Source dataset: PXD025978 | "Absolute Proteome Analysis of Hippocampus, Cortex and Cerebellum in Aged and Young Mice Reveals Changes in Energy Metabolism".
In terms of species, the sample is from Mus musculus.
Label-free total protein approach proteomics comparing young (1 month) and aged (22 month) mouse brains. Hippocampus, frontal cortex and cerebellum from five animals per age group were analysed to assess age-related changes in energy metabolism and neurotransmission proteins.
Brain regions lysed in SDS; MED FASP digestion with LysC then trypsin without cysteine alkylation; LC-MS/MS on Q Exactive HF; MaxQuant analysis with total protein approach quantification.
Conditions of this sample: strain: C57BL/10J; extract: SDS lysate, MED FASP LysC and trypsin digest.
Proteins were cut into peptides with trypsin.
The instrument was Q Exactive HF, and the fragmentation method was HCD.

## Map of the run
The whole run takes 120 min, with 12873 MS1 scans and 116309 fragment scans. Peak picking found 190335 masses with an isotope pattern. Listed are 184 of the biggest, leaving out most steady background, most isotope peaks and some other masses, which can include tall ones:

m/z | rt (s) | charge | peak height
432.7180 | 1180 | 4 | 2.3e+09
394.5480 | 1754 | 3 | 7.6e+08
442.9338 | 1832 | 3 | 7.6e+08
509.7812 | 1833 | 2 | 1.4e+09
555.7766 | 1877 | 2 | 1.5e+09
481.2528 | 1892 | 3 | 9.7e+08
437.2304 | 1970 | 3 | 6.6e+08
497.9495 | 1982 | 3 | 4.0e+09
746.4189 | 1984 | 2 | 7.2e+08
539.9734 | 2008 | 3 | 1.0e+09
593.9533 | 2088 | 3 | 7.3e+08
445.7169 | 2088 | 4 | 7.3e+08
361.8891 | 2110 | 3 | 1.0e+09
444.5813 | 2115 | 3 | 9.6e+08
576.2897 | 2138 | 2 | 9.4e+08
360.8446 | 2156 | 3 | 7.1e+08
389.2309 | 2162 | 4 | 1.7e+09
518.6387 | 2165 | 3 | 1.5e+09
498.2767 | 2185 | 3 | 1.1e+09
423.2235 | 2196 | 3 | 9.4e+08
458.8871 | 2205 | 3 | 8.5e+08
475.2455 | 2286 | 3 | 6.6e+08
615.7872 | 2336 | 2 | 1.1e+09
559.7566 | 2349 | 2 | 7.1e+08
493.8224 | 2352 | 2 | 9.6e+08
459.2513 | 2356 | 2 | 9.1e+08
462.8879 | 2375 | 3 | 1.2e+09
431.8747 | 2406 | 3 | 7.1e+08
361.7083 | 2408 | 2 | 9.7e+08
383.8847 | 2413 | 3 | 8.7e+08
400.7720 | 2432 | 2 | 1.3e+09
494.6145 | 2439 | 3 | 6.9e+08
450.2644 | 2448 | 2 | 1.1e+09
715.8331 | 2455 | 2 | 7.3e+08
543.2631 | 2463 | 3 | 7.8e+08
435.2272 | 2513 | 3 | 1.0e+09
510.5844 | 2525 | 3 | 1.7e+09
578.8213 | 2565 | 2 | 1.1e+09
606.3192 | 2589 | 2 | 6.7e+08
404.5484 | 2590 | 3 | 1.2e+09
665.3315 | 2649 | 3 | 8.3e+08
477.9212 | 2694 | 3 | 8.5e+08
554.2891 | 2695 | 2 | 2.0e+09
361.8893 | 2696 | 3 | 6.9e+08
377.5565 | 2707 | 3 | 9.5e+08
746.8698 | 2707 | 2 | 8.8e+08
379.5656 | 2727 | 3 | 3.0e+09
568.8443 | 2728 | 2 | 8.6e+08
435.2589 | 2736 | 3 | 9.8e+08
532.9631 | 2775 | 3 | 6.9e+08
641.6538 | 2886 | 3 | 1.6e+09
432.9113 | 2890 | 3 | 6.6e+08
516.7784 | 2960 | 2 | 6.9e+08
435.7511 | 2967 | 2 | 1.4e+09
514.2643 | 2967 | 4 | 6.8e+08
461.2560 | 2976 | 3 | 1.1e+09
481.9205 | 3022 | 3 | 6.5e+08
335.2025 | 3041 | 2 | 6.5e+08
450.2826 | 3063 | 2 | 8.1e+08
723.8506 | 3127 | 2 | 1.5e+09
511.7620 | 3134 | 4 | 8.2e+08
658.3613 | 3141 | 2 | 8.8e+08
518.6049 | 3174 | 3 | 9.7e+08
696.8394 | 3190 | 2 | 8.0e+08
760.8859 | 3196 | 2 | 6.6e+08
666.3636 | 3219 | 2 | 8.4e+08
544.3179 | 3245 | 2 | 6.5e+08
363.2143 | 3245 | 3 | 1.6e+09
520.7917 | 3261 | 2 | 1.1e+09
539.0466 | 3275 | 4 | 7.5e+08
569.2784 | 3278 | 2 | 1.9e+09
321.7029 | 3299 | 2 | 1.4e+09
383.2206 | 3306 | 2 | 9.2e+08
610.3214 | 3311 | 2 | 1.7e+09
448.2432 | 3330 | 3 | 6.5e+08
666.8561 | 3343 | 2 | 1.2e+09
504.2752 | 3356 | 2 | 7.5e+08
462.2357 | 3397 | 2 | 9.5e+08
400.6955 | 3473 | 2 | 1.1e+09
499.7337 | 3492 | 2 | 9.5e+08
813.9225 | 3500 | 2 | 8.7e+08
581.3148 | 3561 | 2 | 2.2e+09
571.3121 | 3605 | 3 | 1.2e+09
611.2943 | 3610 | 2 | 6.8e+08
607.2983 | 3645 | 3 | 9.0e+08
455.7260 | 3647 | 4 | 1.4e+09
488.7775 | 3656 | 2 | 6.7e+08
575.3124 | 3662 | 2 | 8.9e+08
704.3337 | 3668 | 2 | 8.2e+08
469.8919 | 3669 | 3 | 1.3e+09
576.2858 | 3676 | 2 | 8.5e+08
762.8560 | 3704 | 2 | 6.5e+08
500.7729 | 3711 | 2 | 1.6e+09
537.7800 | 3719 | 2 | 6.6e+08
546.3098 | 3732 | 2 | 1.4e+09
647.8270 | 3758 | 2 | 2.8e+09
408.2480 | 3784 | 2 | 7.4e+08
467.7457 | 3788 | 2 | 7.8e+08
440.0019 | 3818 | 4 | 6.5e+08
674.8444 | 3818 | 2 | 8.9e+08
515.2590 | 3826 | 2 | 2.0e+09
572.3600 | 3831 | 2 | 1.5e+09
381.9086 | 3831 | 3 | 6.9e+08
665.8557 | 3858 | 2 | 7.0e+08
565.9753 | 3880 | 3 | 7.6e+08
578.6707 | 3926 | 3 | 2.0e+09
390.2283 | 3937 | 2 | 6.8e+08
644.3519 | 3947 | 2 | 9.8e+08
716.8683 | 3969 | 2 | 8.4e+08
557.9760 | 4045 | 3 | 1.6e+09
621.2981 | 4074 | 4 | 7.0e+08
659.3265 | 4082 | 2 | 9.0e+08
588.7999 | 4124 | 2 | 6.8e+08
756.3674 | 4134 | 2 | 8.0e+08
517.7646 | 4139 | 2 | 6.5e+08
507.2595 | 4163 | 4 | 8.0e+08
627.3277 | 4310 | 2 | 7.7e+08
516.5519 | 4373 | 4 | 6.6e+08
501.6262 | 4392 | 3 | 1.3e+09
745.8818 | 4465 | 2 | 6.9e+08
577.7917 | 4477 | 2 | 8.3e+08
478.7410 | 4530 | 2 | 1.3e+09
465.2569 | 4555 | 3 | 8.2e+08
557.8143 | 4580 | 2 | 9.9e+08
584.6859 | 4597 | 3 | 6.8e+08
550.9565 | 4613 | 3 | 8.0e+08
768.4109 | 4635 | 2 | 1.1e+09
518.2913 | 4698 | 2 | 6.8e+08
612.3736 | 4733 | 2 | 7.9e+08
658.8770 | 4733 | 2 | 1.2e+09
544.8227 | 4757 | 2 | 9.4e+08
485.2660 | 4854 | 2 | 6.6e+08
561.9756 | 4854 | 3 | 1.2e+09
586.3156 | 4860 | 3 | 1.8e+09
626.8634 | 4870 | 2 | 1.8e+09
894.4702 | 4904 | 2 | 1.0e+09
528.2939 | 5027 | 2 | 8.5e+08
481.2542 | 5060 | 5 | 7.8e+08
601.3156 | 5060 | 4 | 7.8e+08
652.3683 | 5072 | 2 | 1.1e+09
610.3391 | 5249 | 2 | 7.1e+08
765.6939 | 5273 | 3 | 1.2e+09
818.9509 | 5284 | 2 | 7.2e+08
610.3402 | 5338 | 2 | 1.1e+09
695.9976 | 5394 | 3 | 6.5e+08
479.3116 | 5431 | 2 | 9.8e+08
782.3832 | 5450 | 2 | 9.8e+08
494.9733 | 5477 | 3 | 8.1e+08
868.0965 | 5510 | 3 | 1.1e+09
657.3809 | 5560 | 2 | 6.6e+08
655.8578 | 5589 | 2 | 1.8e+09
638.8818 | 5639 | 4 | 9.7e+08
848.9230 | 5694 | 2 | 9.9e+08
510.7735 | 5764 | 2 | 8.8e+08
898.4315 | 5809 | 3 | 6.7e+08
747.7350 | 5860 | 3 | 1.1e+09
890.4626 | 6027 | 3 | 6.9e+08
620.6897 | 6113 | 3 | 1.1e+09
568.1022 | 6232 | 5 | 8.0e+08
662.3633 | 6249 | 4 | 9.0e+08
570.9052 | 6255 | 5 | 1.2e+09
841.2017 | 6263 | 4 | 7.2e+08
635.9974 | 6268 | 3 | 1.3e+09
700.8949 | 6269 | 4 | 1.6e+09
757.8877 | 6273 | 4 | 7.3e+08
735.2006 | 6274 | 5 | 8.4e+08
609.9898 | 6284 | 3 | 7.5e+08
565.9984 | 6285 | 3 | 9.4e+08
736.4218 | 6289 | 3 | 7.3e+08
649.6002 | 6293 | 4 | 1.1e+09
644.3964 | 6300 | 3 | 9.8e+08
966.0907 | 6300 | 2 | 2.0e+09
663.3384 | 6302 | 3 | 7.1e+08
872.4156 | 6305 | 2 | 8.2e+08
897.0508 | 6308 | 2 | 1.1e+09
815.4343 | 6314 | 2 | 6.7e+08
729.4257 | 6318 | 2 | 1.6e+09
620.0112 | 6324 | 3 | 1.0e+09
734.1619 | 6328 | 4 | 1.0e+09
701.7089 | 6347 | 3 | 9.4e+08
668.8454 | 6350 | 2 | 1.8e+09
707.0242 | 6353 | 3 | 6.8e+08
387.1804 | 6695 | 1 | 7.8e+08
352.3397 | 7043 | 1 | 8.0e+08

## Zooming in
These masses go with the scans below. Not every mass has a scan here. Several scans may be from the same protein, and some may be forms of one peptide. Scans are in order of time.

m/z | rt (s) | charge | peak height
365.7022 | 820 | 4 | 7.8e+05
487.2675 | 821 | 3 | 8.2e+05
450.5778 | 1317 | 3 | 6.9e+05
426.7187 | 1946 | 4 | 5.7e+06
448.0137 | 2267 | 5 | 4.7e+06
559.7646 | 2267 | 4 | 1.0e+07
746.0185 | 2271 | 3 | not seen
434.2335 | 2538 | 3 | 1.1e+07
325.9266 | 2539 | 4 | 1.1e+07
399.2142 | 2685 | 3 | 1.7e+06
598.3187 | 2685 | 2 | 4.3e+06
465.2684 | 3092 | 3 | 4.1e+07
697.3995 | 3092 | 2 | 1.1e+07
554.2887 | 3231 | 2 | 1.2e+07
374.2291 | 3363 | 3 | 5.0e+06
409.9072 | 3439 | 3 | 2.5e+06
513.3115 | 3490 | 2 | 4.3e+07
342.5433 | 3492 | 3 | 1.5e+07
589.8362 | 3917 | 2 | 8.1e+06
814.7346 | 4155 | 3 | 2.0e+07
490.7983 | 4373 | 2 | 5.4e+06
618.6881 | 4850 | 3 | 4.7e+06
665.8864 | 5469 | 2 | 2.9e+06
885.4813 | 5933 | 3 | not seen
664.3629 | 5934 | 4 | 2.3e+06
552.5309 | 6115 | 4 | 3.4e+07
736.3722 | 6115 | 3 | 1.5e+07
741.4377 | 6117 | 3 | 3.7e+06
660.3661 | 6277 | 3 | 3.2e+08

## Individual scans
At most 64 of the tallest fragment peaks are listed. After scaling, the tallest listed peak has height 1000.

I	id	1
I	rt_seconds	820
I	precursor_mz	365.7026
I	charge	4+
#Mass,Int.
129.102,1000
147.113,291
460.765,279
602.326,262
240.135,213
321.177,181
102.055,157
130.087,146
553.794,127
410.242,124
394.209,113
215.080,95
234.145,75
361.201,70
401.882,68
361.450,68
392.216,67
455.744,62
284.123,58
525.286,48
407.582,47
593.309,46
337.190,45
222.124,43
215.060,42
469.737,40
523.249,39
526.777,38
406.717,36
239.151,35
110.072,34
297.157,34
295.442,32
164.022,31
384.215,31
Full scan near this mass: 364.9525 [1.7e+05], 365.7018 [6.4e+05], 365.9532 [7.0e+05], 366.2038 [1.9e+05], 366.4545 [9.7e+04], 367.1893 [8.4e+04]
Likeliest peptide: QKPGETSRALASSK (99%)
Source protein: Activated RNA polymerase II transcriptional coactivator p15 (Sub1, P11031)
Peak labels: y(1)-H2O at 129.102 | y(1) at 147.113 | y(9)²⁺ at 460.765 | y(12)²⁺ at 602.326 | b(2)-NH3 at 240.135 | y(3) at 321.177 | imm. E at 102.055 | y(1)-NH3 at 130.087 | y(11)²⁺ at 553.794 | y(8)²⁺ at 410.242 | b(4)-NH3 at 394.209 | y(2) at 234.145 | parent-H2O⁴⁺ at 361.201 | y(12)³⁺ at 401.882 | parent-NH3⁴⁺ at 361.450 | y(4) at 392.216 | int. PGE at 284.123 | y(10)²⁺ at 525.286 | y(12)-H2O²⁺ at 593.309 | b(3)-NH3 at 337.190 | b(9)-NH3²⁺ at 469.737 | b(5)-NH3 at 523.249 | b(2)-H2O at 239.151

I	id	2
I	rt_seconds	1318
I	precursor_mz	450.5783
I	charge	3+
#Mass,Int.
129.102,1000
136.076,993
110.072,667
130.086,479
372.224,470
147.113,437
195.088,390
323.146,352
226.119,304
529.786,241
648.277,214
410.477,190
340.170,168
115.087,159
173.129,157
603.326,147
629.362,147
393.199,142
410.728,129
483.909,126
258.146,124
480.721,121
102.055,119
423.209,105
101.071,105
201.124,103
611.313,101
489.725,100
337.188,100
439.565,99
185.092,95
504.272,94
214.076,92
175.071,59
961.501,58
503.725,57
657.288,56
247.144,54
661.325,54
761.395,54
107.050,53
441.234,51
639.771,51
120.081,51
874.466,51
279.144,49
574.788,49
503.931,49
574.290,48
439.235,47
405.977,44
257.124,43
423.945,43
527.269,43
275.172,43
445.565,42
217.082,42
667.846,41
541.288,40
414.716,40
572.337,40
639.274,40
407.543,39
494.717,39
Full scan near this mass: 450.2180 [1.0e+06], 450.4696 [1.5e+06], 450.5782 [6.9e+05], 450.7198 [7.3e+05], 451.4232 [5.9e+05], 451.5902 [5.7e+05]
Likeliest peptide: KYPSLANRN[Deamidated]GTK (80%) or KYPSLAN[Deamidated]RNGTK (15%)
Source protein: Dynamin-1-like protein (Dnm1l, Q8K1M6)
Peak labels under the best match: y(1)-H2O at 129.102 | imm. Y at 136.076 | y(1)-NH3 at 130.086 | y(1) at 147.113 | y(10)²⁺ at 529.786 | y(11)²⁺ at 611.313 | y(9) at 961.501 | y(7) at 761.395 | y(8) at 874.466

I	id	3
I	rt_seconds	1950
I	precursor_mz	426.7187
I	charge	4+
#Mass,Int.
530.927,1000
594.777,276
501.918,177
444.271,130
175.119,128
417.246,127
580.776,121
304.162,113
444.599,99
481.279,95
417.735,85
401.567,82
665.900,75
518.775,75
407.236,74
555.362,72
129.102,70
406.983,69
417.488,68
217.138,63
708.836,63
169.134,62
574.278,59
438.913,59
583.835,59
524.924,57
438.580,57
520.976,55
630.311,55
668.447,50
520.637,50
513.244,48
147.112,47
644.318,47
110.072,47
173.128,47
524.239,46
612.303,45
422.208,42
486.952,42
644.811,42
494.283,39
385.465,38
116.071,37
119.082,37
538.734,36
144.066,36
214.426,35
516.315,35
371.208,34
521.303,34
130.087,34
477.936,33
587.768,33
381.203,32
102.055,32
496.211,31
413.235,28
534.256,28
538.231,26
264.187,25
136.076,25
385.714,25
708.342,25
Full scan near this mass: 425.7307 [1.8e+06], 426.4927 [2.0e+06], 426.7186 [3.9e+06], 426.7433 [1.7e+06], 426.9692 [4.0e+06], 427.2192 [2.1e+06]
Likeliest peptide: LSAREQRDCEVIER (99%)
Source protein: Dynamin-1-like protein (Dnm1l, Q8K1M6)
Peak labels: y(13)³⁺ at 530.927 | b(10)²⁺ at 594.777 | y(12)³⁺ at 501.918 | y(1) at 175.119 | y(3) at 417.246 | y(2) at 304.162 | y(9)²⁺ at 574.278 | a(2) at 173.128 | y(4) at 516.315 | imm. E at 102.055 | y(11)-NH3²⁺ at 708.342

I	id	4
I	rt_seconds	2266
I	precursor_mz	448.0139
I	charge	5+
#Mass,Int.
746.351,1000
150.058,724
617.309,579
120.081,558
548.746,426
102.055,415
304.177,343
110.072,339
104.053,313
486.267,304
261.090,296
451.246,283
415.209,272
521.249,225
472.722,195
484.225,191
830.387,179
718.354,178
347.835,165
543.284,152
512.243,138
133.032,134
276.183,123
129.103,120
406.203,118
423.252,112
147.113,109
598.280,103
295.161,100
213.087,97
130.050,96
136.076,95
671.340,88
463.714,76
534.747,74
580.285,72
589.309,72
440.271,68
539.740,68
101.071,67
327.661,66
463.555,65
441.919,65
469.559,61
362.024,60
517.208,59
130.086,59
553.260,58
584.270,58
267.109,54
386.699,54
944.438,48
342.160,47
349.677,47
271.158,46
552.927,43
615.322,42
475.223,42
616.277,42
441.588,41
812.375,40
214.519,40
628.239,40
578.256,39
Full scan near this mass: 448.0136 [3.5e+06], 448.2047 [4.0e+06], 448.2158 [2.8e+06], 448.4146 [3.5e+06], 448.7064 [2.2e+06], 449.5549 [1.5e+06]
Likeliest peptide: RFFESYHEVPDGTQCHRK (99%)
Source protein: NADH dehydrogenase [ubiquinone] 1 alpha subcomplex subunit 11 (Ndufa11, Q9D8B4)
Peak labels: imm. F at 120.081 | b(8)²⁺ at 548.746 | imm. E at 102.055 | b(2) at 304.177 | imm. H at 110.072 | b(3) at 451.246 | y(7)²⁺ at 415.209 | y(9)²⁺ at 521.249 | y(8)²⁺ at 472.722 | b(7)²⁺ at 484.225 | b(6) at 830.387 | y(9)³⁺ at 347.835 | y(4) at 543.284 | y(9)-H2O²⁺ at 512.243 | a(2) at 276.183 | y(1)-H2O at 129.103 | y(7)-H2O²⁺ at 406.203 | a(3) at 423.252 | y(1) at 147.113 | b(9)²⁺ at 598.280 | int. PD at 213.087 | imm. Y at 136.076 | y(5) at 671.340 | y(8)-H2O²⁺ at 463.714 | b(4) at 580.285 | y(3) at 440.271 | b(8)-H2O²⁺ at 539.740 | imm. Q at 101.071 | y(5)-NH3²⁺ at 327.661 | y(12)³⁺ at 469.559 | int. ESYH at 517.208 | y(1)-NH3 at 130.086 | y(14)³⁺ 13C at 553.260 | int. HE at 267.109 | y(6)²⁺ at 386.699 | y(8) at 944.438 | y(14)³⁺ at 552.927 | b(7)-H2O²⁺ at 475.223 | b(6)-H2O at 812.375

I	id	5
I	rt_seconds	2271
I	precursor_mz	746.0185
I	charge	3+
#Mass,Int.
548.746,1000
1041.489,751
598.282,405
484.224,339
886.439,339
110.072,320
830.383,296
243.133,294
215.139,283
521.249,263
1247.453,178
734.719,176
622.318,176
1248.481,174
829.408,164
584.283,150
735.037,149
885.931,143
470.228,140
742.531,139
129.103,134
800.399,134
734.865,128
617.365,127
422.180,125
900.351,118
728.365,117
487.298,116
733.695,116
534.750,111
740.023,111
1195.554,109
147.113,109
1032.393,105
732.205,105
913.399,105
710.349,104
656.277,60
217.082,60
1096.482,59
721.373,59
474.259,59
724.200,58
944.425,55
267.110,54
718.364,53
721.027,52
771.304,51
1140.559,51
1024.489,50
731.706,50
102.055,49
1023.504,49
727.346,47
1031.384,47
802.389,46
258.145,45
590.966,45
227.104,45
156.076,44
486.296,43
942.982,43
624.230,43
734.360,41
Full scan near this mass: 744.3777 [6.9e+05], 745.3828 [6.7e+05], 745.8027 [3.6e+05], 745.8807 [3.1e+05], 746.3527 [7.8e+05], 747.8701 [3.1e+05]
The same neutral mass as scan 4, in a different charge state and at about the same time. Recurring here: scan 4's b(6), b(7)²⁺, b(8)²⁺, b(9)²⁺, y(1) and y(9)²⁺.
Likeliest peptide: RFFESYHEVPDGTQCHRK (90%)
Source protein: NADH dehydrogenase [ubiquinone] 1 alpha subcomplex subunit 11 (Ndufa11, Q9D8B4)
Peak labels: b(8)²⁺ at 548.746 | y(9) at 1041.489 | b(9)²⁺ at 598.282 | b(7)²⁺ at 484.224 | imm. H at 110.072 | b(6) at 830.383 | y(9)²⁺ at 521.249 | y(7) at 829.408 | y(1)-H2O at 129.103 | b(9) at 1195.554 | y(1) at 147.113 | int. ES at 217.082 | b(8) at 1096.482 | int. HE at 267.110 | y(10) at 1140.559 | imm. E at 102.055 | a(6) at 802.389

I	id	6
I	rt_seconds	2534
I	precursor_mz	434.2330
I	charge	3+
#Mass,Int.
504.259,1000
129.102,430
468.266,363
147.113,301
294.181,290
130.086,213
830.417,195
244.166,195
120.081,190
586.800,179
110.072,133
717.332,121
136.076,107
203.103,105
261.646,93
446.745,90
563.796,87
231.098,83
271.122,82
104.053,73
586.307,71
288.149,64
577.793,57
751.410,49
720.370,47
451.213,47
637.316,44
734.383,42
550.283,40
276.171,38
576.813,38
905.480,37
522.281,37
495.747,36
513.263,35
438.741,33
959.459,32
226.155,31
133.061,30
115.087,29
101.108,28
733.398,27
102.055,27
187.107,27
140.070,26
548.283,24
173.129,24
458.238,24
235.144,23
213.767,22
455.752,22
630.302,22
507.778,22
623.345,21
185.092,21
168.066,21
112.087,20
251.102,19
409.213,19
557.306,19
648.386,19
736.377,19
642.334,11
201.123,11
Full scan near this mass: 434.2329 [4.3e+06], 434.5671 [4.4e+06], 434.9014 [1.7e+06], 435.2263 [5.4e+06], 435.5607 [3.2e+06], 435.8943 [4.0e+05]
Likeliest peptide: MRYVSVRDFK (99%)
Source protein: Activated RNA polymerase II transcriptional coactivator p15 (Sub1, P11031)
Peak labels: b(8)²⁺ at 504.259 | y(1)-H2O at 129.102 | y(1) at 147.113 | y(2) at 294.181 | y(1)-NH3 at 130.086 | imm. F at 120.081 | imm. Y at 136.076 | b(7)²⁺ at 446.745 | b(2)-NH3 at 271.122 | imm. M at 104.053 | b(2) at 288.149 | b(9)²⁺ at 577.793 | y(6) at 751.410 | b(3) at 451.213 | b(5) at 637.316 | y(6)-NH3 at 734.383 | b(4) at 550.283 | y(2)-H2O at 276.171 | y(9)-NH3²⁺ at 576.813 | b(8)-NH3²⁺ at 495.747 | imm. K at 101.108 | y(6)-H2O at 733.398 | int. VS at 187.107 | y(4)-NH3 at 548.283 | int. SVRD at 458.238 | imm. R-NH3 at 112.087 | y(3) at 409.213 | b(6) at 736.377

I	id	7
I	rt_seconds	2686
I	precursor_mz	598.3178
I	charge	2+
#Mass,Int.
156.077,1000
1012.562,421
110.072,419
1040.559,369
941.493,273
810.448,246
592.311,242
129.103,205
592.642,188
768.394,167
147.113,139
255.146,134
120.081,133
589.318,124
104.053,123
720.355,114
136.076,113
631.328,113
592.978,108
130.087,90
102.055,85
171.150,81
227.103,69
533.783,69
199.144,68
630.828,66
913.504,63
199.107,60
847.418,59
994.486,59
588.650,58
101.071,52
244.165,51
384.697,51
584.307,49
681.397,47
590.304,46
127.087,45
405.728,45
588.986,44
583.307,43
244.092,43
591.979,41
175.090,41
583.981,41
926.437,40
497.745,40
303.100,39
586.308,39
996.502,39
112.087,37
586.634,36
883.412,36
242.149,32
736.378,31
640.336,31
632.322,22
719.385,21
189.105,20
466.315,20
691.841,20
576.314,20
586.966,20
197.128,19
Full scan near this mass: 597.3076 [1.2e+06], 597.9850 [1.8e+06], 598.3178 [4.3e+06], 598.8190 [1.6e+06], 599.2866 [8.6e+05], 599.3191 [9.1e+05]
Likeliest peptide: RLPVTNEMVH (99%)
Source protein: Dynamin-1-like protein (Dnm1l, Q8K1M6)
Peak labels: y(1) at 156.077 | a(9) at 1012.562 | imm. H at 110.072 | b(9) at 1040.559 | b(8) at 941.493 | b(7) at 810.448 | y(2) at 255.146 | parent-H2O²⁺ at 589.318 | imm. M at 104.053 | imm. E at 102.055 | b(6) at 681.397 | b(7)²⁺ at 405.728 | int. NE at 244.092 | y(8) at 926.437 | imm. R-NH3 at 112.087 | b(4) at 466.315 | int. PV at 197.128

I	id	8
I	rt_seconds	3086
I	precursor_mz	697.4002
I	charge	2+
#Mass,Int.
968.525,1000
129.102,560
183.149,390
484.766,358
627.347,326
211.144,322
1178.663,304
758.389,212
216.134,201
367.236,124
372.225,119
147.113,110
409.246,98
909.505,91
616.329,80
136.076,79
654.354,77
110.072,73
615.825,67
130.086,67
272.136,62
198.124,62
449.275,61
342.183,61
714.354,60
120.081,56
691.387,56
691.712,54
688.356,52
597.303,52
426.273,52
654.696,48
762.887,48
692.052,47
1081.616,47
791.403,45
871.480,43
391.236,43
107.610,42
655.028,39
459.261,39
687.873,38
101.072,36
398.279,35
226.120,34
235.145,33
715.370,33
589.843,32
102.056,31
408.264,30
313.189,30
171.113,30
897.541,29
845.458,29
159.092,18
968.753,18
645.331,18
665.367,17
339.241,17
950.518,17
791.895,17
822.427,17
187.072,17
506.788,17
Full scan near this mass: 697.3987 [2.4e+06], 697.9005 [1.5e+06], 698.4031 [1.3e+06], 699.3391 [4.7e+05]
Likeliest peptide: SKPIPIMPASPQK (99%)
Source protein: Dynamin-1-like protein (Dnm1l, Q8K1M6)
Peak labels: y(9) at 968.525 | y(1)-H2O at 129.102 | int. PI-CO at 183.149 | y(9)²⁺ at 484.766 | y(6) at 627.347 | int. PI at 211.144 | y(11) at 1178.663 | y(7) at 758.389 | b(2) at 216.134 | y(3) at 372.225 | y(1) at 147.113 | b(4)-NH3 at 409.246 | y(1)-NH3 at 130.086 | b(2)-H2O at 198.124 | int. PIM at 342.183 | b(4) at 426.273 | y(10) at 1081.616 | y(8) at 871.480 | y(4) at 459.261 | imm. Q at 101.072 | a(4) at 398.279 | int. PQ at 226.120 | b(4)-H2O at 408.264 | b(3) at 313.189 | int. KPI at 339.241 | y(9)-H2O at 950.518

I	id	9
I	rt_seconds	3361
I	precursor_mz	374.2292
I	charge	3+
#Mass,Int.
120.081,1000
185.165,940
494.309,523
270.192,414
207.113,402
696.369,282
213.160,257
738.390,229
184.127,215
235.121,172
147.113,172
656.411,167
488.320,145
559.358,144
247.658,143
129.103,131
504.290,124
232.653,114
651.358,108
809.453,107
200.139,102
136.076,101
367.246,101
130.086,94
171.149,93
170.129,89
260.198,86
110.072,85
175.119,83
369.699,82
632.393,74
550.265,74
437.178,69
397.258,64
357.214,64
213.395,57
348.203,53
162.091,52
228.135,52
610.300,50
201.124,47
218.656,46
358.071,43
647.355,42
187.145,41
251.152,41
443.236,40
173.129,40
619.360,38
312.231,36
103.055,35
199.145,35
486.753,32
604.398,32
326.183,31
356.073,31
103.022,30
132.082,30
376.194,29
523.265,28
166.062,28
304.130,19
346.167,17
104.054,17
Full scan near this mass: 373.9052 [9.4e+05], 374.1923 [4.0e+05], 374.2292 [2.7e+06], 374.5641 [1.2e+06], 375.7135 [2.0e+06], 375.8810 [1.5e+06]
Likeliest peptide: LVVISDPHIK (99%)
Source protein: Neutral alpha-glucosidase C (Ganc, Q8BVW0)
Peak labels: a(2) at 185.165 | y(4) at 494.309 | y(6) at 696.369 | b(2) at 213.160 | y(1) at 147.113 | y(4)²⁺ at 247.658 | y(1)-H2O at 129.103 | y(7) at 809.453 | y(1)-NH3 at 130.086 | y(2) at 260.198 | imm. H at 110.072 | int. SDPH at 437.178 | y(3) at 397.258 | int. PHI at 348.203 | b(3) at 312.231
Likely also present: RLPPPAISLR [z=3] - y(1) at 175.119 | b(2) at 270.192 | b(3) at 367.246 | y(4) at 488.320 | y(5) at 559.358 | b(6) at 632.393 | y(6) at 656.411

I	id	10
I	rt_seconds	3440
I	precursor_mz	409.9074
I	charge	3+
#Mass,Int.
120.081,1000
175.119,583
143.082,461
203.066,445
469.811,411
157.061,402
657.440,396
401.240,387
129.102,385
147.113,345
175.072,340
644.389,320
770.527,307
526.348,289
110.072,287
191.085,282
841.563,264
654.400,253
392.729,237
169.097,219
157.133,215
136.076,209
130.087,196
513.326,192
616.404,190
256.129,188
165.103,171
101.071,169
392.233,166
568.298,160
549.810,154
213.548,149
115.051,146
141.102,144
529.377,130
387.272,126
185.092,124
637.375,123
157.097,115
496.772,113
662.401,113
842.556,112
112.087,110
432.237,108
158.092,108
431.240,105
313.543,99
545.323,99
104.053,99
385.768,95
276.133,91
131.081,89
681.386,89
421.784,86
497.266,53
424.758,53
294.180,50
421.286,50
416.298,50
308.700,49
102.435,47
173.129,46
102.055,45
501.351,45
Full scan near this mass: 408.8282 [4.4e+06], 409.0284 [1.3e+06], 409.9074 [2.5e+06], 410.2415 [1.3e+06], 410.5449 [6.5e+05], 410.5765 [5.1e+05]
Likeliest peptide: SDSPAIQLRLK (99%)
Source protein: Paired amphipathic helix protein Sin3a (Sin3a, Q60520)
Peak labels: b(2) at 203.066 | y(8)²⁺ at 469.811 | y(5) at 657.440 | y(1)-H2O at 129.102 | y(1) at 147.113 | a(2) at 175.072 | y(6) at 770.527 | y(7) at 841.563 | y(1)-NH3 at 130.087 | y(9)²⁺ at 513.326 | int. SPA at 256.129 | imm. Q at 101.071 | y(4) at 529.377 | imm. R-NH3 at 112.087 | y(8)³⁺ at 313.543 | y(6)²⁺ at 385.768 | y(7)²⁺ at 421.286 | y(3) at 416.298

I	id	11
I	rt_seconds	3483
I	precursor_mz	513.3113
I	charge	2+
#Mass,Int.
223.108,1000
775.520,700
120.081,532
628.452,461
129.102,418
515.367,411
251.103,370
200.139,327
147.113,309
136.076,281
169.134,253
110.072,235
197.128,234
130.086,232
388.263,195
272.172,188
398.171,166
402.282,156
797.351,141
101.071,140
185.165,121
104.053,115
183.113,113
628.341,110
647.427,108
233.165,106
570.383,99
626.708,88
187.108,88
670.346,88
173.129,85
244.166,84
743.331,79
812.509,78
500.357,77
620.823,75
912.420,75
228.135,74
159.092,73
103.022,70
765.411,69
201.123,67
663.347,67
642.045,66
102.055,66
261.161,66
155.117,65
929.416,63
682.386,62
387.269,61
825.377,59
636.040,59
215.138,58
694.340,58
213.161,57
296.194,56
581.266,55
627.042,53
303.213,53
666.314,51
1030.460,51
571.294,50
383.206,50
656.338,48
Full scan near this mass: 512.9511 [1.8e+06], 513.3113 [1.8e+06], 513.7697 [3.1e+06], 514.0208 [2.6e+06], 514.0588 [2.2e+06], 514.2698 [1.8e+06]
Likeliest peptide: SYFLIVRK (99%)
Source protein: Dynamin-1-like protein (Dnm1l, Q8K1M6)
Peak labels: a(2) at 223.108 | y(6) at 775.520 | imm. F at 120.081 | y(5) at 628.452 | y(1)-H2O at 129.102 | y(4) at 515.367 | b(2) at 251.103 | y(1) at 147.113 | imm. Y at 136.076 | y(1)-NH3 at 130.086 | y(6)²⁺ at 388.263 | b(3) at 398.171 | y(3) at 402.282 | int. IV-CO at 185.165 | int. FL-CO at 233.165 | int. FL at 261.161 | int. IV at 213.161 | y(2) at 303.213
Likely also present: KLPTNQLQVTWEDHASGK [z=4] - b(6) at 682.386 | y(7) at 743.331 | y(8) at 929.416 | y(9) at 1030.460

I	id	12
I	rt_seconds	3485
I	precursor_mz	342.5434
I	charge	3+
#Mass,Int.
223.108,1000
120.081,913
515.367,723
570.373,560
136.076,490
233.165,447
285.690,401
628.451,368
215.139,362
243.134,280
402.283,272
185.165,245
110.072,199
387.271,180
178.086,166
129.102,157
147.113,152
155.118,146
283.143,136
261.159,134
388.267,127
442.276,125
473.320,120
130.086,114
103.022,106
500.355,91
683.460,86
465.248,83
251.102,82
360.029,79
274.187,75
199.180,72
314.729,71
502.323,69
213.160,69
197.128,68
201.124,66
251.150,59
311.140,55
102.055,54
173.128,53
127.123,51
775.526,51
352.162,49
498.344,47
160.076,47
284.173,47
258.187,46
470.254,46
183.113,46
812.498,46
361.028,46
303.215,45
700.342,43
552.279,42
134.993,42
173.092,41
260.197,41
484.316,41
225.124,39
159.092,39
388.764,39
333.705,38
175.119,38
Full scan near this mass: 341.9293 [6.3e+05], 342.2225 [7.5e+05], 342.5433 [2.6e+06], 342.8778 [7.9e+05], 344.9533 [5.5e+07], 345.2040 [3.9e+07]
The same neutral mass as scan 11, at another charge and at about the same time. Recurring here: scan 11's b(2), y(1), y(2), y(3), y(4), y(5), y(6) and y(6)²⁺.
Likeliest peptide: SYFLIVRK (99%)
Source protein: Dynamin-1-like protein (Dnm1l, Q8K1M6)
Peak labels: a(2) at 223.108 | imm. F at 120.081 | y(4) at 515.367 | imm. Y at 136.076 | int. FL-CO at 233.165 | y(5) at 628.451 | y(3) at 402.283 | int. IV-CO at 185.165 | y(1)-H2O at 129.102 | y(1) at 147.113 | int. YF-CO at 283.143 | int. FL at 261.159 | y(6)²⁺ at 388.267 | y(1)-NH3 at 130.086 | b(2) at 251.102 | y(5)²⁺ at 314.729 | int. IV at 213.160 | int. YF at 311.140 | y(6) at 775.526 | y(4)-NH3 at 498.344 | y(4)²⁺ at 258.187 | y(2) at 303.215

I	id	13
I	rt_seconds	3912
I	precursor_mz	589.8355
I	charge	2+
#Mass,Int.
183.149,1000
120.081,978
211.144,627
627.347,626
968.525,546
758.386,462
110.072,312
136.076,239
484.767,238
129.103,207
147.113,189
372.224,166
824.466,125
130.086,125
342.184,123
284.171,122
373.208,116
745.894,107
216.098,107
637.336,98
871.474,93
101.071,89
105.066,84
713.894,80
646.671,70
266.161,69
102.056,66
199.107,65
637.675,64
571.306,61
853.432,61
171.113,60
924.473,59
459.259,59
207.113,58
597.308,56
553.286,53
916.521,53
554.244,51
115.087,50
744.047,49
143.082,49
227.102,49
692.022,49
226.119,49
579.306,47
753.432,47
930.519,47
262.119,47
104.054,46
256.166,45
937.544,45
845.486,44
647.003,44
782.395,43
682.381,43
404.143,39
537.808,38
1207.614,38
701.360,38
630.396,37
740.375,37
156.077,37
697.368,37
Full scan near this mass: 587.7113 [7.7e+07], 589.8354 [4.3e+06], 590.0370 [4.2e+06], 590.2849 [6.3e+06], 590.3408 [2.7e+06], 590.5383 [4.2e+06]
Compared with scan 8, this peptide measures about 215.13 Da lighter. Shared peaks include that scan's y(1), y(3), y(4), y(6), y(7), y(8), y(9) and y(9)²⁺. Moved by the same mass: that scan's b(4) to 211.144 (b(2) here).
Likeliest peptide: PIPIMPASPQK (99%)
Source protein: Dynamin-1-like protein (Dnm1l, Q8K1M6)
Peak labels: a(2) at 183.149 | b(2) at 211.144 | y(6) at 627.347 | y(9) at 968.525 | y(7) at 758.386 | y(9)²⁺ at 484.767 | y(1)-H2O at 129.103 | y(1) at 147.113 | y(3) at 372.224 | y(1)-NH3 at 130.086 | int. PIM at 342.184 | y(8) at 871.474 | imm. Q at 101.071 | y(4) at 459.259 | int. PIMPAS at 597.308 | int. PQ at 226.119 | imm. M at 104.054 | y(7)-H2O at 740.375

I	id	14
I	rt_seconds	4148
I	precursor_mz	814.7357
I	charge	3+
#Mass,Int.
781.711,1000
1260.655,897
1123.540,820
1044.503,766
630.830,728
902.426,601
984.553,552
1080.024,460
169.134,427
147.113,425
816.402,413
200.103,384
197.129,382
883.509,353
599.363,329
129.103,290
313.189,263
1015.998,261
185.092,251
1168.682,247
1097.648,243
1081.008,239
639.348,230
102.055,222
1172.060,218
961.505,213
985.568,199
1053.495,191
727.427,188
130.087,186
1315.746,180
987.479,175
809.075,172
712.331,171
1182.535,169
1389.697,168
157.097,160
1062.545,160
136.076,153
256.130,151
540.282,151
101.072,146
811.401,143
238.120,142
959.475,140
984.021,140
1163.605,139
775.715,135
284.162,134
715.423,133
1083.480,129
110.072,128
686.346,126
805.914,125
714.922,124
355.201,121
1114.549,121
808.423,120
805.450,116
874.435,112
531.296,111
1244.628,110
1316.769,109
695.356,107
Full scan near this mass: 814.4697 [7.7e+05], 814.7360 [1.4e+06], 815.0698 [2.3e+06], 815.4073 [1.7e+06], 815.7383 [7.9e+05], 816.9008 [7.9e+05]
Likeliest peptide: VPSAGGGIGDGGQEPTTGNWRGMLK (99%)
Source protein: Dynamin-1-like protein (Dnm1l, Q8K1M6)
Peak labels: y(24)³⁺ at 781.711 | y(11) at 1260.655 | y(23)²⁺ at 1123.540 | y(21)²⁺ at 1044.503 | y(11)²⁺ at 630.830 | y(17)²⁺ at 902.426 | y(22)²⁺ at 1080.024 | a(2) at 169.134 | y(1) at 147.113 | y(15)²⁺ at 816.402 | b(2) at 197.129 | y(1)-H2O at 129.103 | y(20)²⁺ at 1015.998 | int. PS at 185.092 | b(8) at 639.348 | imm. E at 102.055 | y(24)²⁺ at 1172.060 | y(8) at 961.505 | b(13) at 1053.495 | y(1)-NH3 at 130.087 | y(19)²⁺ at 987.479 | b(14) at 1182.535 | y(12) at 1389.697 | int. PS-CO at 157.097 | y(9) at 1062.545 | int. PSA at 256.130 | imm. Q at 101.072 | b(10) at 811.401 | int. PSA-H2O at 238.120 | y(10) at 1163.605 | b(3) at 284.162 | b(23)-NH3²⁺ at 1083.480 | y(12)-H2O²⁺ at 686.346 | b(4) at 355.201 | y(23)-H2O²⁺ at 1114.549 | y(12)²⁺ at 695.356
Likely also present: AQLFALTGVQPARQK [z=2] - b(2) at 200.103 | b(3) at 313.189 | b(5) at 531.296 | y(5) at 599.363 | y(6) at 727.427 | y(8) at 883.509 | y(10) at 1097.648 | y(11) at 1168.682 | y(12) at 1315.746

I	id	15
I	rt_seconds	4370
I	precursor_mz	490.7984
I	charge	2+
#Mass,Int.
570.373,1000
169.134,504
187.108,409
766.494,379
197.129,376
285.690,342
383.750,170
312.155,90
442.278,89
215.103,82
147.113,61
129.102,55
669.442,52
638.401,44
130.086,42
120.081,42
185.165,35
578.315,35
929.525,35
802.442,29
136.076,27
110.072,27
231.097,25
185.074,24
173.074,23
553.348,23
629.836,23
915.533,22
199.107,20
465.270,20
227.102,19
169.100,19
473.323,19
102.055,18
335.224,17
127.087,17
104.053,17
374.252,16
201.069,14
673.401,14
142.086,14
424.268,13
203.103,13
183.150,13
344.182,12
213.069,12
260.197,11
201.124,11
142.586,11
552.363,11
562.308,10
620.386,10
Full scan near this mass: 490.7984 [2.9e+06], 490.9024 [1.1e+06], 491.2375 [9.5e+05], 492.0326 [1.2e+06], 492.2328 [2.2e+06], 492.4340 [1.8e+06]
Likeliest peptide: DVPVPVARK (99%)
Source protein: Dynamin-1-like protein (Dnm1l, Q8K1M6)
Peak labels: y(5) at 570.373 | int. VP-CO at 169.134 | a(2) at 187.108 | y(7) at 766.494 | int. VP at 197.129 | y(5)²⁺ at 285.690 | y(7)²⁺ at 383.750 | b(3) at 312.155 | b(2) at 215.103 | y(1) at 147.113 | y(1)-H2O at 129.102 | y(6) at 669.442 | y(1)-NH3 at 130.086 | y(5)-NH3 at 553.348 | y(4) at 473.323 | y(6)²⁺ at 335.224 | y(3) at 374.252 | int. PVAR at 424.268 | int. PVPVAR at 620.386

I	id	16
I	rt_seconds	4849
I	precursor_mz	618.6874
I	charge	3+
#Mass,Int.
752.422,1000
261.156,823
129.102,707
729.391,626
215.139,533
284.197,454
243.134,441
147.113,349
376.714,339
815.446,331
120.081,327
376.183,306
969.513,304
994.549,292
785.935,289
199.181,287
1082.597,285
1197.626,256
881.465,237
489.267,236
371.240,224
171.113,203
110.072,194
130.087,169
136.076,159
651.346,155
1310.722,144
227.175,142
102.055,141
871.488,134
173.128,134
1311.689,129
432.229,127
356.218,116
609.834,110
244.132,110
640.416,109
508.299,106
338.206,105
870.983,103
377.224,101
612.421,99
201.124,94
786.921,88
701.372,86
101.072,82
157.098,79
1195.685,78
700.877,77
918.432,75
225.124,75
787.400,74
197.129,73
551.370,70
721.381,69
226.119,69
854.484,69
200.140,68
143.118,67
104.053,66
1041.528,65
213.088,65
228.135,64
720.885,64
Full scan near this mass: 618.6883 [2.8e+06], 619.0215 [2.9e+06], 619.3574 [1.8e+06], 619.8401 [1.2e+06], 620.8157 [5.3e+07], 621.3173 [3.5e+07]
Likeliest peptide: LGIIGVVNRSQLDIN[Deamidated]NK (98%)
Source protein: Dynamin-1-like protein (Dnm1l, Q8K1M6)
Peak labels: y(2) at 261.156 | y(1)-H2O at 129.102 | y(13)²⁺ at 729.391 | b(3) at 284.197 | y(1) at 147.113 | y(3) at 376.183 | y(14)²⁺ at 785.935 | y(4) at 489.267 | b(2) at 171.113 | y(1)-NH3 at 130.087 | y(11)²⁺ at 651.346 | y(16)²⁺ 13C at 871.488 | y(2)-NH3 at 244.132 | y(16)²⁺ at 870.983 | imm. Q at 101.072 | y(12)²⁺ at 700.877 | a(2) at 143.118

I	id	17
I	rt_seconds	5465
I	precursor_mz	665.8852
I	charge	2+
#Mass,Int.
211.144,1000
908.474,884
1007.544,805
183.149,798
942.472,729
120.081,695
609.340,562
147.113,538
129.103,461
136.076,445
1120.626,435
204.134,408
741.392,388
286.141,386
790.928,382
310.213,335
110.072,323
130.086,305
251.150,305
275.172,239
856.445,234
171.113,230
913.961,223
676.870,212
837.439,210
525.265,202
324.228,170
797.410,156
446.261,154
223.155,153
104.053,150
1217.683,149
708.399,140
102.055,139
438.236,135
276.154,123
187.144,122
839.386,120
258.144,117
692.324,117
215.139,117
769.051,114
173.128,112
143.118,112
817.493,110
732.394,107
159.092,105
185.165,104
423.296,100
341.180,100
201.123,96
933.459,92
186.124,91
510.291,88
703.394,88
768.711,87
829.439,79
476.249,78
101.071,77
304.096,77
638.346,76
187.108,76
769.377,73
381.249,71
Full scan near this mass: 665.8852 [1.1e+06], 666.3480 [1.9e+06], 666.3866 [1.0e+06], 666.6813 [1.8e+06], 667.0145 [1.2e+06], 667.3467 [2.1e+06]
Likeliest peptide: IPLVAEVYGIEK (99%)
Source protein: Neutral alpha-glucosidase C (Ganc, Q8BVW0)
Peak labels: b(2) at 211.144 | y(8) at 908.474 | y(9) at 1007.544 | a(2) at 183.149 | y(11)²⁺ at 609.340 | y(1) at 147.113 | y(1)-H2O at 129.103 | imm. Y at 136.076 | y(10) at 1120.626 | int. PLV at 310.213 | y(1)-NH3 at 130.086 | y(7) at 837.439 | b(3) at 324.228 | y(4) at 446.261 | y(11) at 1217.683 | y(6) at 708.399 | imm. E at 102.055 | y(2) at 276.154 | y(2)-H2O at 258.144 | b(4) at 423.296 | int. PLVAE at 510.291 | int. PLVA at 381.249
Likely also present: IGDMVEFRGPSGLLSYAGK [z=3] - b(2) at 171.113 | y(2) at 204.134 | y(3) at 275.172 | b(3) at 286.141 | y(4) at 438.236 | y(5) at 525.265

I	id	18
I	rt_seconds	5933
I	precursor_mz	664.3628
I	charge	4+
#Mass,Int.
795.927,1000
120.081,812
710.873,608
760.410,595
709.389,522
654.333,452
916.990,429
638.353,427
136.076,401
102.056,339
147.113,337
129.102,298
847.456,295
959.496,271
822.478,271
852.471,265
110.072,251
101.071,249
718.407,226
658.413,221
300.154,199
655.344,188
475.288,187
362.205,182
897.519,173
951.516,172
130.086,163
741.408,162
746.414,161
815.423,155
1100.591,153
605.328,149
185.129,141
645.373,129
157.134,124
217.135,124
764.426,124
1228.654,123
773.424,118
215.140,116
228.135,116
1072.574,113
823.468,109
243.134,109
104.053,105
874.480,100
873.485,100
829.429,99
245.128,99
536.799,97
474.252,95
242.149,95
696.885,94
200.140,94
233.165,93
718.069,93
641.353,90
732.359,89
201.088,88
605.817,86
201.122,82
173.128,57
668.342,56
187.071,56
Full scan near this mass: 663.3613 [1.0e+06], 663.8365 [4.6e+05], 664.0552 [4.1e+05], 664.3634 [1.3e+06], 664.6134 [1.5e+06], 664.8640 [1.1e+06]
Likeliest peptide: RLPVTNEM[Oxidation]VHNLVAIELAYINTK (99%)
Source protein: Dynamin-1-like protein (Dnm1l, Q8K1M6)
Peak labels: b(14)²⁺ at 795.927 | b(12)²⁺ at 710.873 | b(13)²⁺ at 760.410 | y(6) at 709.389 | b(11)²⁺ at 654.333 | b(16)²⁺ at 916.990 | y(5) at 638.353 | imm. Y at 136.076 | imm. E at 102.056 | y(1) at 147.113 | y(1)-H2O at 129.102 | y(7) at 822.478 | b(15)²⁺ at 852.471 | imm. H at 110.072 | y(4) at 475.288 | y(3) at 362.205 | y(8) at 951.516 | y(1)-NH3 at 130.086 | int. AI at 185.129 | int. AI-CO at 157.134 | int. IE-CO at 215.140 | int. NL at 228.135 | int. IE at 243.134 | imm. M at 104.053 | b(12)³⁺ at 474.252 | int. NL-CO at 200.140

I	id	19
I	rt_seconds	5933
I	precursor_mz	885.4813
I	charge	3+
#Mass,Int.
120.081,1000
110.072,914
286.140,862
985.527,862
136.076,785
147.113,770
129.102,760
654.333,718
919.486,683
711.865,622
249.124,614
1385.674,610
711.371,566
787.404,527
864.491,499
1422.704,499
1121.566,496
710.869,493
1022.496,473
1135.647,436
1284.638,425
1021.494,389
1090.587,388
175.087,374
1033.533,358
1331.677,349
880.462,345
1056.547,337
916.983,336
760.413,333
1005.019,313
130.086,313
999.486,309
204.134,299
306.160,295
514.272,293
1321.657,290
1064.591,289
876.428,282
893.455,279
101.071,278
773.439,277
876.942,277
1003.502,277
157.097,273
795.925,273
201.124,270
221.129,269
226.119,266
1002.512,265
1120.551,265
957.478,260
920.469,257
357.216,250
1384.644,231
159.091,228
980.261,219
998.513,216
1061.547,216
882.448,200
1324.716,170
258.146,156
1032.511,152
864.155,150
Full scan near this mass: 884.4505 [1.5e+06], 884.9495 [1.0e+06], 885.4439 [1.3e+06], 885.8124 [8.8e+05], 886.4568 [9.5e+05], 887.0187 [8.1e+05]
The same neutral mass as scan 18, in a different charge state and at about the same time. The peaks in common include scan 18's b(11)²⁺, b(12)²⁺, b(13)²⁺, b(14)²⁺, b(16)²⁺ and y(1).
Likeliest peptide: RLPVTNEM[Oxidation]VHNLVAIELAYINTK (90%)
Source protein: Dynamin-1-like protein (Dnm1l, Q8K1M6)
Peak labels: imm. H at 110.072 | imm. Y at 136.076 | y(1) at 147.113 | y(1)-H2O at 129.102 | b(11)²⁺ at 654.333 | b(12)²⁺ 13C at 711.371 | b(14)-NH3²⁺ at 787.404 | b(12)²⁺ at 710.869 | y(10) at 1135.647 | b(19)²⁺ at 1090.587 | b(9) at 1056.547 | b(16)²⁺ at 916.983 | b(13)²⁺ at 760.413 | y(1)-NH3 at 130.086 | y(9) at 1064.591 | b(14)²⁺ at 795.925 | b(8) at 957.478 | parent-CH4SO³⁺ at 864.155

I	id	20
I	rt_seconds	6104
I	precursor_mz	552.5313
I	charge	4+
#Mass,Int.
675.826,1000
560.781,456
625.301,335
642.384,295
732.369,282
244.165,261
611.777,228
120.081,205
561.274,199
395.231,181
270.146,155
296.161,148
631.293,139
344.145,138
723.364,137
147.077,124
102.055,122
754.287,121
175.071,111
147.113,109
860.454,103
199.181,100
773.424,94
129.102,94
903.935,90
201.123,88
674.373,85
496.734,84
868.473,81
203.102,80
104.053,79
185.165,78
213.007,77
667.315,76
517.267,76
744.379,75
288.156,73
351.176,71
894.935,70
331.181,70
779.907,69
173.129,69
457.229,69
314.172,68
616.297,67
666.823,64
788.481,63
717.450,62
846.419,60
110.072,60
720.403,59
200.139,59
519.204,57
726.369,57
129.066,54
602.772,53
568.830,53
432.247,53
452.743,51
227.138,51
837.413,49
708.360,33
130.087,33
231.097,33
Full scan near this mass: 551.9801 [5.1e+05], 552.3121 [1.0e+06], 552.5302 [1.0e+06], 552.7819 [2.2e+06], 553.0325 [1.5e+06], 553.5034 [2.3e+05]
Likeliest peptide: SSLLDDLLTESEDMAQRRK (99%)
Source protein: Dynamin-1-like protein (Dnm1l, Q8K1M6)
Peak labels: y(11)²⁺ at 675.826 | y(9)²⁺ at 560.781 | y(10)²⁺ at 625.301 | y(12)²⁺ at 732.369 | y(6)²⁺ at 395.231 | b(3)-H2O at 270.146 | b(6) at 631.293 | int. LDD at 344.145 | y(12)-H2O²⁺ at 723.364 | a(2) at 147.077 | imm. E at 102.055 | b(2) at 175.071 | y(1) at 147.113 | y(1)-H2O at 129.102 | y(15)²⁺ at 903.935 | int. SL at 201.123 | int. TE-CO at 203.102 | imm. M at 104.053 | y(11)-NH3²⁺ at 667.315 | y(8)²⁺ at 517.267 | b(7) at 744.379 | b(3) at 288.156 | y(15)-H2O²⁺ at 894.935 | y(13)-H2O²⁺ at 779.907 | int. SL-CO at 173.129 | int. LLDD at 457.229 | y(10)-H2O²⁺ at 616.297 | y(11)-H2O²⁺ at 666.823 | y(14)²⁺ at 846.419 | b(7)-H2O at 726.369 | y(7)²⁺ at 452.743 | y(14)-H2O²⁺ at 837.413 | y(1)-NH3 at 130.087 | int. TE at 231.097

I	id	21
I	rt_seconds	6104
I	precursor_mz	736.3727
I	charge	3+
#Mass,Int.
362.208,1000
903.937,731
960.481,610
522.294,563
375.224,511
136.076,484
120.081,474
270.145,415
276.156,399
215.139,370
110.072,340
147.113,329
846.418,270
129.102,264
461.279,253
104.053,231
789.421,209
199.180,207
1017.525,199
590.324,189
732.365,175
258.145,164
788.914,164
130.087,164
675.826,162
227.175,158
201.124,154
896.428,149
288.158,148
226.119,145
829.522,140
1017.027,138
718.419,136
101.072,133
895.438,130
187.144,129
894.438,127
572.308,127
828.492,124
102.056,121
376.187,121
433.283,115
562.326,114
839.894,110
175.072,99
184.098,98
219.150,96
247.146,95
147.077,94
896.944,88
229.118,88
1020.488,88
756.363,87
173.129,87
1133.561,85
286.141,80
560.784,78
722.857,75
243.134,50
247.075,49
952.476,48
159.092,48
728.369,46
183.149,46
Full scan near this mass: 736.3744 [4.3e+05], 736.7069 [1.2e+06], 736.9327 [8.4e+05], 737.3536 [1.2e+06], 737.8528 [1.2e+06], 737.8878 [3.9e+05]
Same neutral mass as scan 20, at another charge and at about the same time. Shared peaks include that scan's b(2), b(3), y(1), y(9)²⁺, y(11)²⁺, y(12)²⁺, y(14)²⁺ and y(15)²⁺.
Likeliest peptide: SSLLDDLLTESEDMAQRRK (99%)
Source protein: Dynamin-1-like protein (Dnm1l, Q8K1M6)
Peak labels: y(15)²⁺ at 903.937 | y(16)²⁺ at 960.481 | b(3)-H2O at 270.145 | y(1) at 147.113 | y(14)²⁺ at 846.418 | y(1)-H2O at 129.102 | imm. M at 104.053 | y(13)²⁺ 13C at 789.421 | y(17)²⁺ 13C at 1017.525 | y(12)²⁺ at 732.365 | y(13)²⁺ at 788.914 | y(1)-NH3 at 130.087 | y(11)²⁺ at 675.826 | b(3) at 288.158 | y(17)²⁺ at 1017.027 | imm. Q at 101.072 | y(15)-NH3²⁺ at 895.438 | imm. E at 102.056 | b(2) at 175.072 | a(2) at 147.077 | y(9)²⁺ at 560.784

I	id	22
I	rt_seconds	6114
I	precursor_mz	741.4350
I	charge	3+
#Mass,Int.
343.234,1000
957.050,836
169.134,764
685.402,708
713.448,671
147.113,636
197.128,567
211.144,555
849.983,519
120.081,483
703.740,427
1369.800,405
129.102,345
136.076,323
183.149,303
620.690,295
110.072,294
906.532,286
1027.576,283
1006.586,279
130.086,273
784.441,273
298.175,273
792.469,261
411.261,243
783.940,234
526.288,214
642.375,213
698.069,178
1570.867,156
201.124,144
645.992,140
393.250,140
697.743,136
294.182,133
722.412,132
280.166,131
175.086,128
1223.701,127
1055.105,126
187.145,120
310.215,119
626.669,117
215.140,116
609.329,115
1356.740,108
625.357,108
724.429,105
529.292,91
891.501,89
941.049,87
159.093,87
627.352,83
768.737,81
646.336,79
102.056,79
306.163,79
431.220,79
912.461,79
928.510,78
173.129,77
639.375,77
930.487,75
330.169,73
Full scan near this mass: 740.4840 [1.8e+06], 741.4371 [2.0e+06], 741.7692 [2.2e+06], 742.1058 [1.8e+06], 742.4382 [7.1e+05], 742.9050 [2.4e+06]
Likeliest peptide: IPVTLDTIPVFQRGGSVVPVK (90%)
Source protein: Neutral alpha-glucosidase C (Ganc, Q8BVW0)
Peak labels: y(3) at 343.234 | y(18)²⁺ at 957.050 | int. PV-CO at 169.134 | y(13)²⁺ at 685.402 | y(1) at 147.113 | int. PV at 197.128 | b(2) at 211.144 | y(16)²⁺ at 849.983 | imm. F at 120.081 | y(20)³⁺ at 703.740 | y(13) at 1369.800 | y(1)-H2O at 129.102 | a(2) at 183.149 | y(17)²⁺ at 906.532 | y(19)²⁺ at 1006.586 | y(1)-NH3 at 130.086 | int. PVT at 298.175 | y(15)²⁺ at 792.469 | b(4) at 411.261 | int. PVTLD at 526.288 | int. VT at 201.124 | b(4)-H2O at 393.250 | b(7)-H2O at 722.412 | int. PVT-H2O at 280.166 | y(20)²⁺ at 1055.105 | int. TL-CO at 187.145 | b(3) at 310.215 | int. TL at 215.140 | y(8)-H2O at 724.429 | int. VT-CO at 173.129 | b(6) at 639.375 | int. TLD at 330.169

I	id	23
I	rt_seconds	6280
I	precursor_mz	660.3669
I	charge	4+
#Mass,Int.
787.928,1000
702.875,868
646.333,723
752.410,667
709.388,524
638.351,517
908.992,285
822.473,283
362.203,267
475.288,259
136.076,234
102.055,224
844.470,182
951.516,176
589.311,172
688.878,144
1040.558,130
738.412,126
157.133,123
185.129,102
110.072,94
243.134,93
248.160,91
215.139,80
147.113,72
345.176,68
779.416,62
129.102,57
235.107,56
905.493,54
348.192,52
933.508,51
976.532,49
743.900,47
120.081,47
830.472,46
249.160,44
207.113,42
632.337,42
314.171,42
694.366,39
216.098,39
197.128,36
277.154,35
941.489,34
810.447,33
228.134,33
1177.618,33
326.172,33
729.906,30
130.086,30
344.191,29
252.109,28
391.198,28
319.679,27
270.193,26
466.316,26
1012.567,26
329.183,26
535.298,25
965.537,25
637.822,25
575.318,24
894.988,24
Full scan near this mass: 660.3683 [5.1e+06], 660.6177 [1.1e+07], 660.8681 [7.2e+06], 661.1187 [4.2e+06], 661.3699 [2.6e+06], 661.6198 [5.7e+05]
Compared with scan 19, this peptide measures about 15.98 Da lighter. Recurring here: that scan's y(1). Moved by the same mass, divided by the ion's charge: that scan's b(8) to 941.489, b(9) to 1040.558, b(11)²⁺ to 646.333, b(12)²⁺ to 702.875, b(13)²⁺ to 752.410.
Likeliest peptide: RLPVTNEMVHNLVAIELAYINTK (99%)
Source protein: Dynamin-1-like protein (Dnm1l, Q8K1M6)
Peak labels: b(14)²⁺ at 787.928 | b(12)²⁺ at 702.875 | b(11)²⁺ at 646.333 | b(13)²⁺ at 752.410 | y(6) at 709.388 | y(5) at 638.351 | b(16)²⁺ at 908.992 | y(7) at 822.473 | y(3) at 362.203 | y(4) at 475.288 | imm. Y at 136.076 | imm. E at 102.055 | b(15)²⁺ at 844.470 | y(8) at 951.516 | b(10)²⁺ at 589.311 | b(9) at 1040.558 | int. AI-CO at 157.133 | int. AI at 185.129 | imm. H at 110.072 | int. IE at 243.134 | y(2) at 248.160 | int. IE-CO at 215.139 | y(1) at 147.113 | y(3)-NH3 at 345.176 | b(14)-NH3²⁺ at 779.416 | y(1)-H2O at 129.102 | int. AY at 235.107 | int. LAY at 348.192 | y(8)-H2O at 933.508 | b(13)-NH3²⁺ at 743.900 | int. YI-CO at 249.160 | int. AY-CO at 207.113 | int. AIE at 314.171 | b(12)-NH3²⁺ at 694.366 | int. TN at 216.098 | int. PV at 197.128 | int. YI at 277.154 | b(8) at 941.489 | b(7) at 810.447 | int. NL at 228.134 | b(10) at 1177.618 | y(1)-NH3 at 130.086 | y(3)-H2O at 344.191 | int. HN at 252.109 | int. YIN at 391.198 | y(5)²⁺ at 319.679 | b(2) at 270.193 | b(4) at 466.316 | a(9) at 1012.567 | int. INT at 329.183 | b(17)²⁺ at 965.537 | b(11)-NH3²⁺ at 637.822

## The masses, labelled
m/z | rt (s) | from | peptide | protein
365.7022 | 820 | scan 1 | QKPGETSRALASSK | Sub1
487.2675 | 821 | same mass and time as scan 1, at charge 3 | QKPGETSRALASSK | Sub1
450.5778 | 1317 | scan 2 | KYPSLANRN[Deamidated]GTK (site uncertain) | Dnm1l
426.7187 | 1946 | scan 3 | LSAREQRDCEVIER | Dnm1l
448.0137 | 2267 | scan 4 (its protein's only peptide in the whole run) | RFFESYHEVPDGTQCHRK | Ndufa11 (rests on one peptide)
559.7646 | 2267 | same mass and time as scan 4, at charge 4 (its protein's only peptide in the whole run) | RFFESYHEVPDGTQCHRK | Ndufa11 (rests on one peptide)
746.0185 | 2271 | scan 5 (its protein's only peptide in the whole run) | RFFESYHEVPDGTQCHRK | Ndufa11 (rests on one peptide)
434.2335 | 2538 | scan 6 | MRYVSVRDFK | Sub1
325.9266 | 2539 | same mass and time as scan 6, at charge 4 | MRYVSVRDFK | Sub1
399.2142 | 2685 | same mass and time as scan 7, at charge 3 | RLPVTNEMVH | Dnm1l
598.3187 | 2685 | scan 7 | RLPVTNEMVH | Dnm1l
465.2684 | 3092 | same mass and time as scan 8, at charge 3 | SKPIPIMPASPQK | Dnm1l
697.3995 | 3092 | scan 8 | SKPIPIMPASPQK | Dnm1l
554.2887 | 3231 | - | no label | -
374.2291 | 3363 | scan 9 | LVVISDPHIK | Ganc
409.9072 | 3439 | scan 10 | SDSPAIQLRLK | Sin3a
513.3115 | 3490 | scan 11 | SYFLIVRK | Dnm1l
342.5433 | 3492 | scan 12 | SYFLIVRK | Dnm1l
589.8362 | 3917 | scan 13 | PIPIMPASPQK | Dnm1l
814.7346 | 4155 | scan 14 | VPSAGGGIGDGGQEPTTGNWRGMLK | Dnm1l
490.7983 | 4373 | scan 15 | DVPVPVARK | Dnm1l
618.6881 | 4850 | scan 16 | LGIIGVVNRSQLDIN[Deamidated]NK | Dnm1l
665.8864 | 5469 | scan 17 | IPLVAEVYGIEK | Ganc
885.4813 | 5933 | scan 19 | RLPVTNEM[Oxidation]VHNLVAIELAYINTK | Dnm1l
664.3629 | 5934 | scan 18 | RLPVTNEM[Oxidation]VHNLVAIELAYINTK | Dnm1l
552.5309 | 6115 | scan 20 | SSLLDDLLTESEDMAQRRK | Dnm1l
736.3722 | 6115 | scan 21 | SSLLDDLLTESEDMAQRRK | Dnm1l
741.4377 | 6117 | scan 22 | IPVTLDTIPVFQRGGSVVPVK | Ganc
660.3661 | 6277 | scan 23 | RLPVTNEMVHNLVAIELAYINTK | Dnm1l

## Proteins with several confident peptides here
- Scans 1 and 6: 2 peptides of Activated RNA polymerase II transcriptional coactivator p15 (Sub1, P11031). These scans cover residues 40-53 and 69-78 of its 127 residues.
- Scans 2, 3, 7, 8, 11, 12, 13, 14, 15, 16, 18, 19, 20, 21 and 23: 11 peptides of Dynamin-1-like protein (Dnm1l, Q8K1M6). These scans cover residues 239-255, 272-283, 475-497, 570-594, 607-619, 627-649, 653-660 and 693-711 of its 736 residues.
- Scans 9, 17 and 22: 3 peptides of Neutral alpha-glucosidase C (Ganc, Q8BVW0). These scans cover residues 68-79, 416-425 and 746-766 of its 898 residues.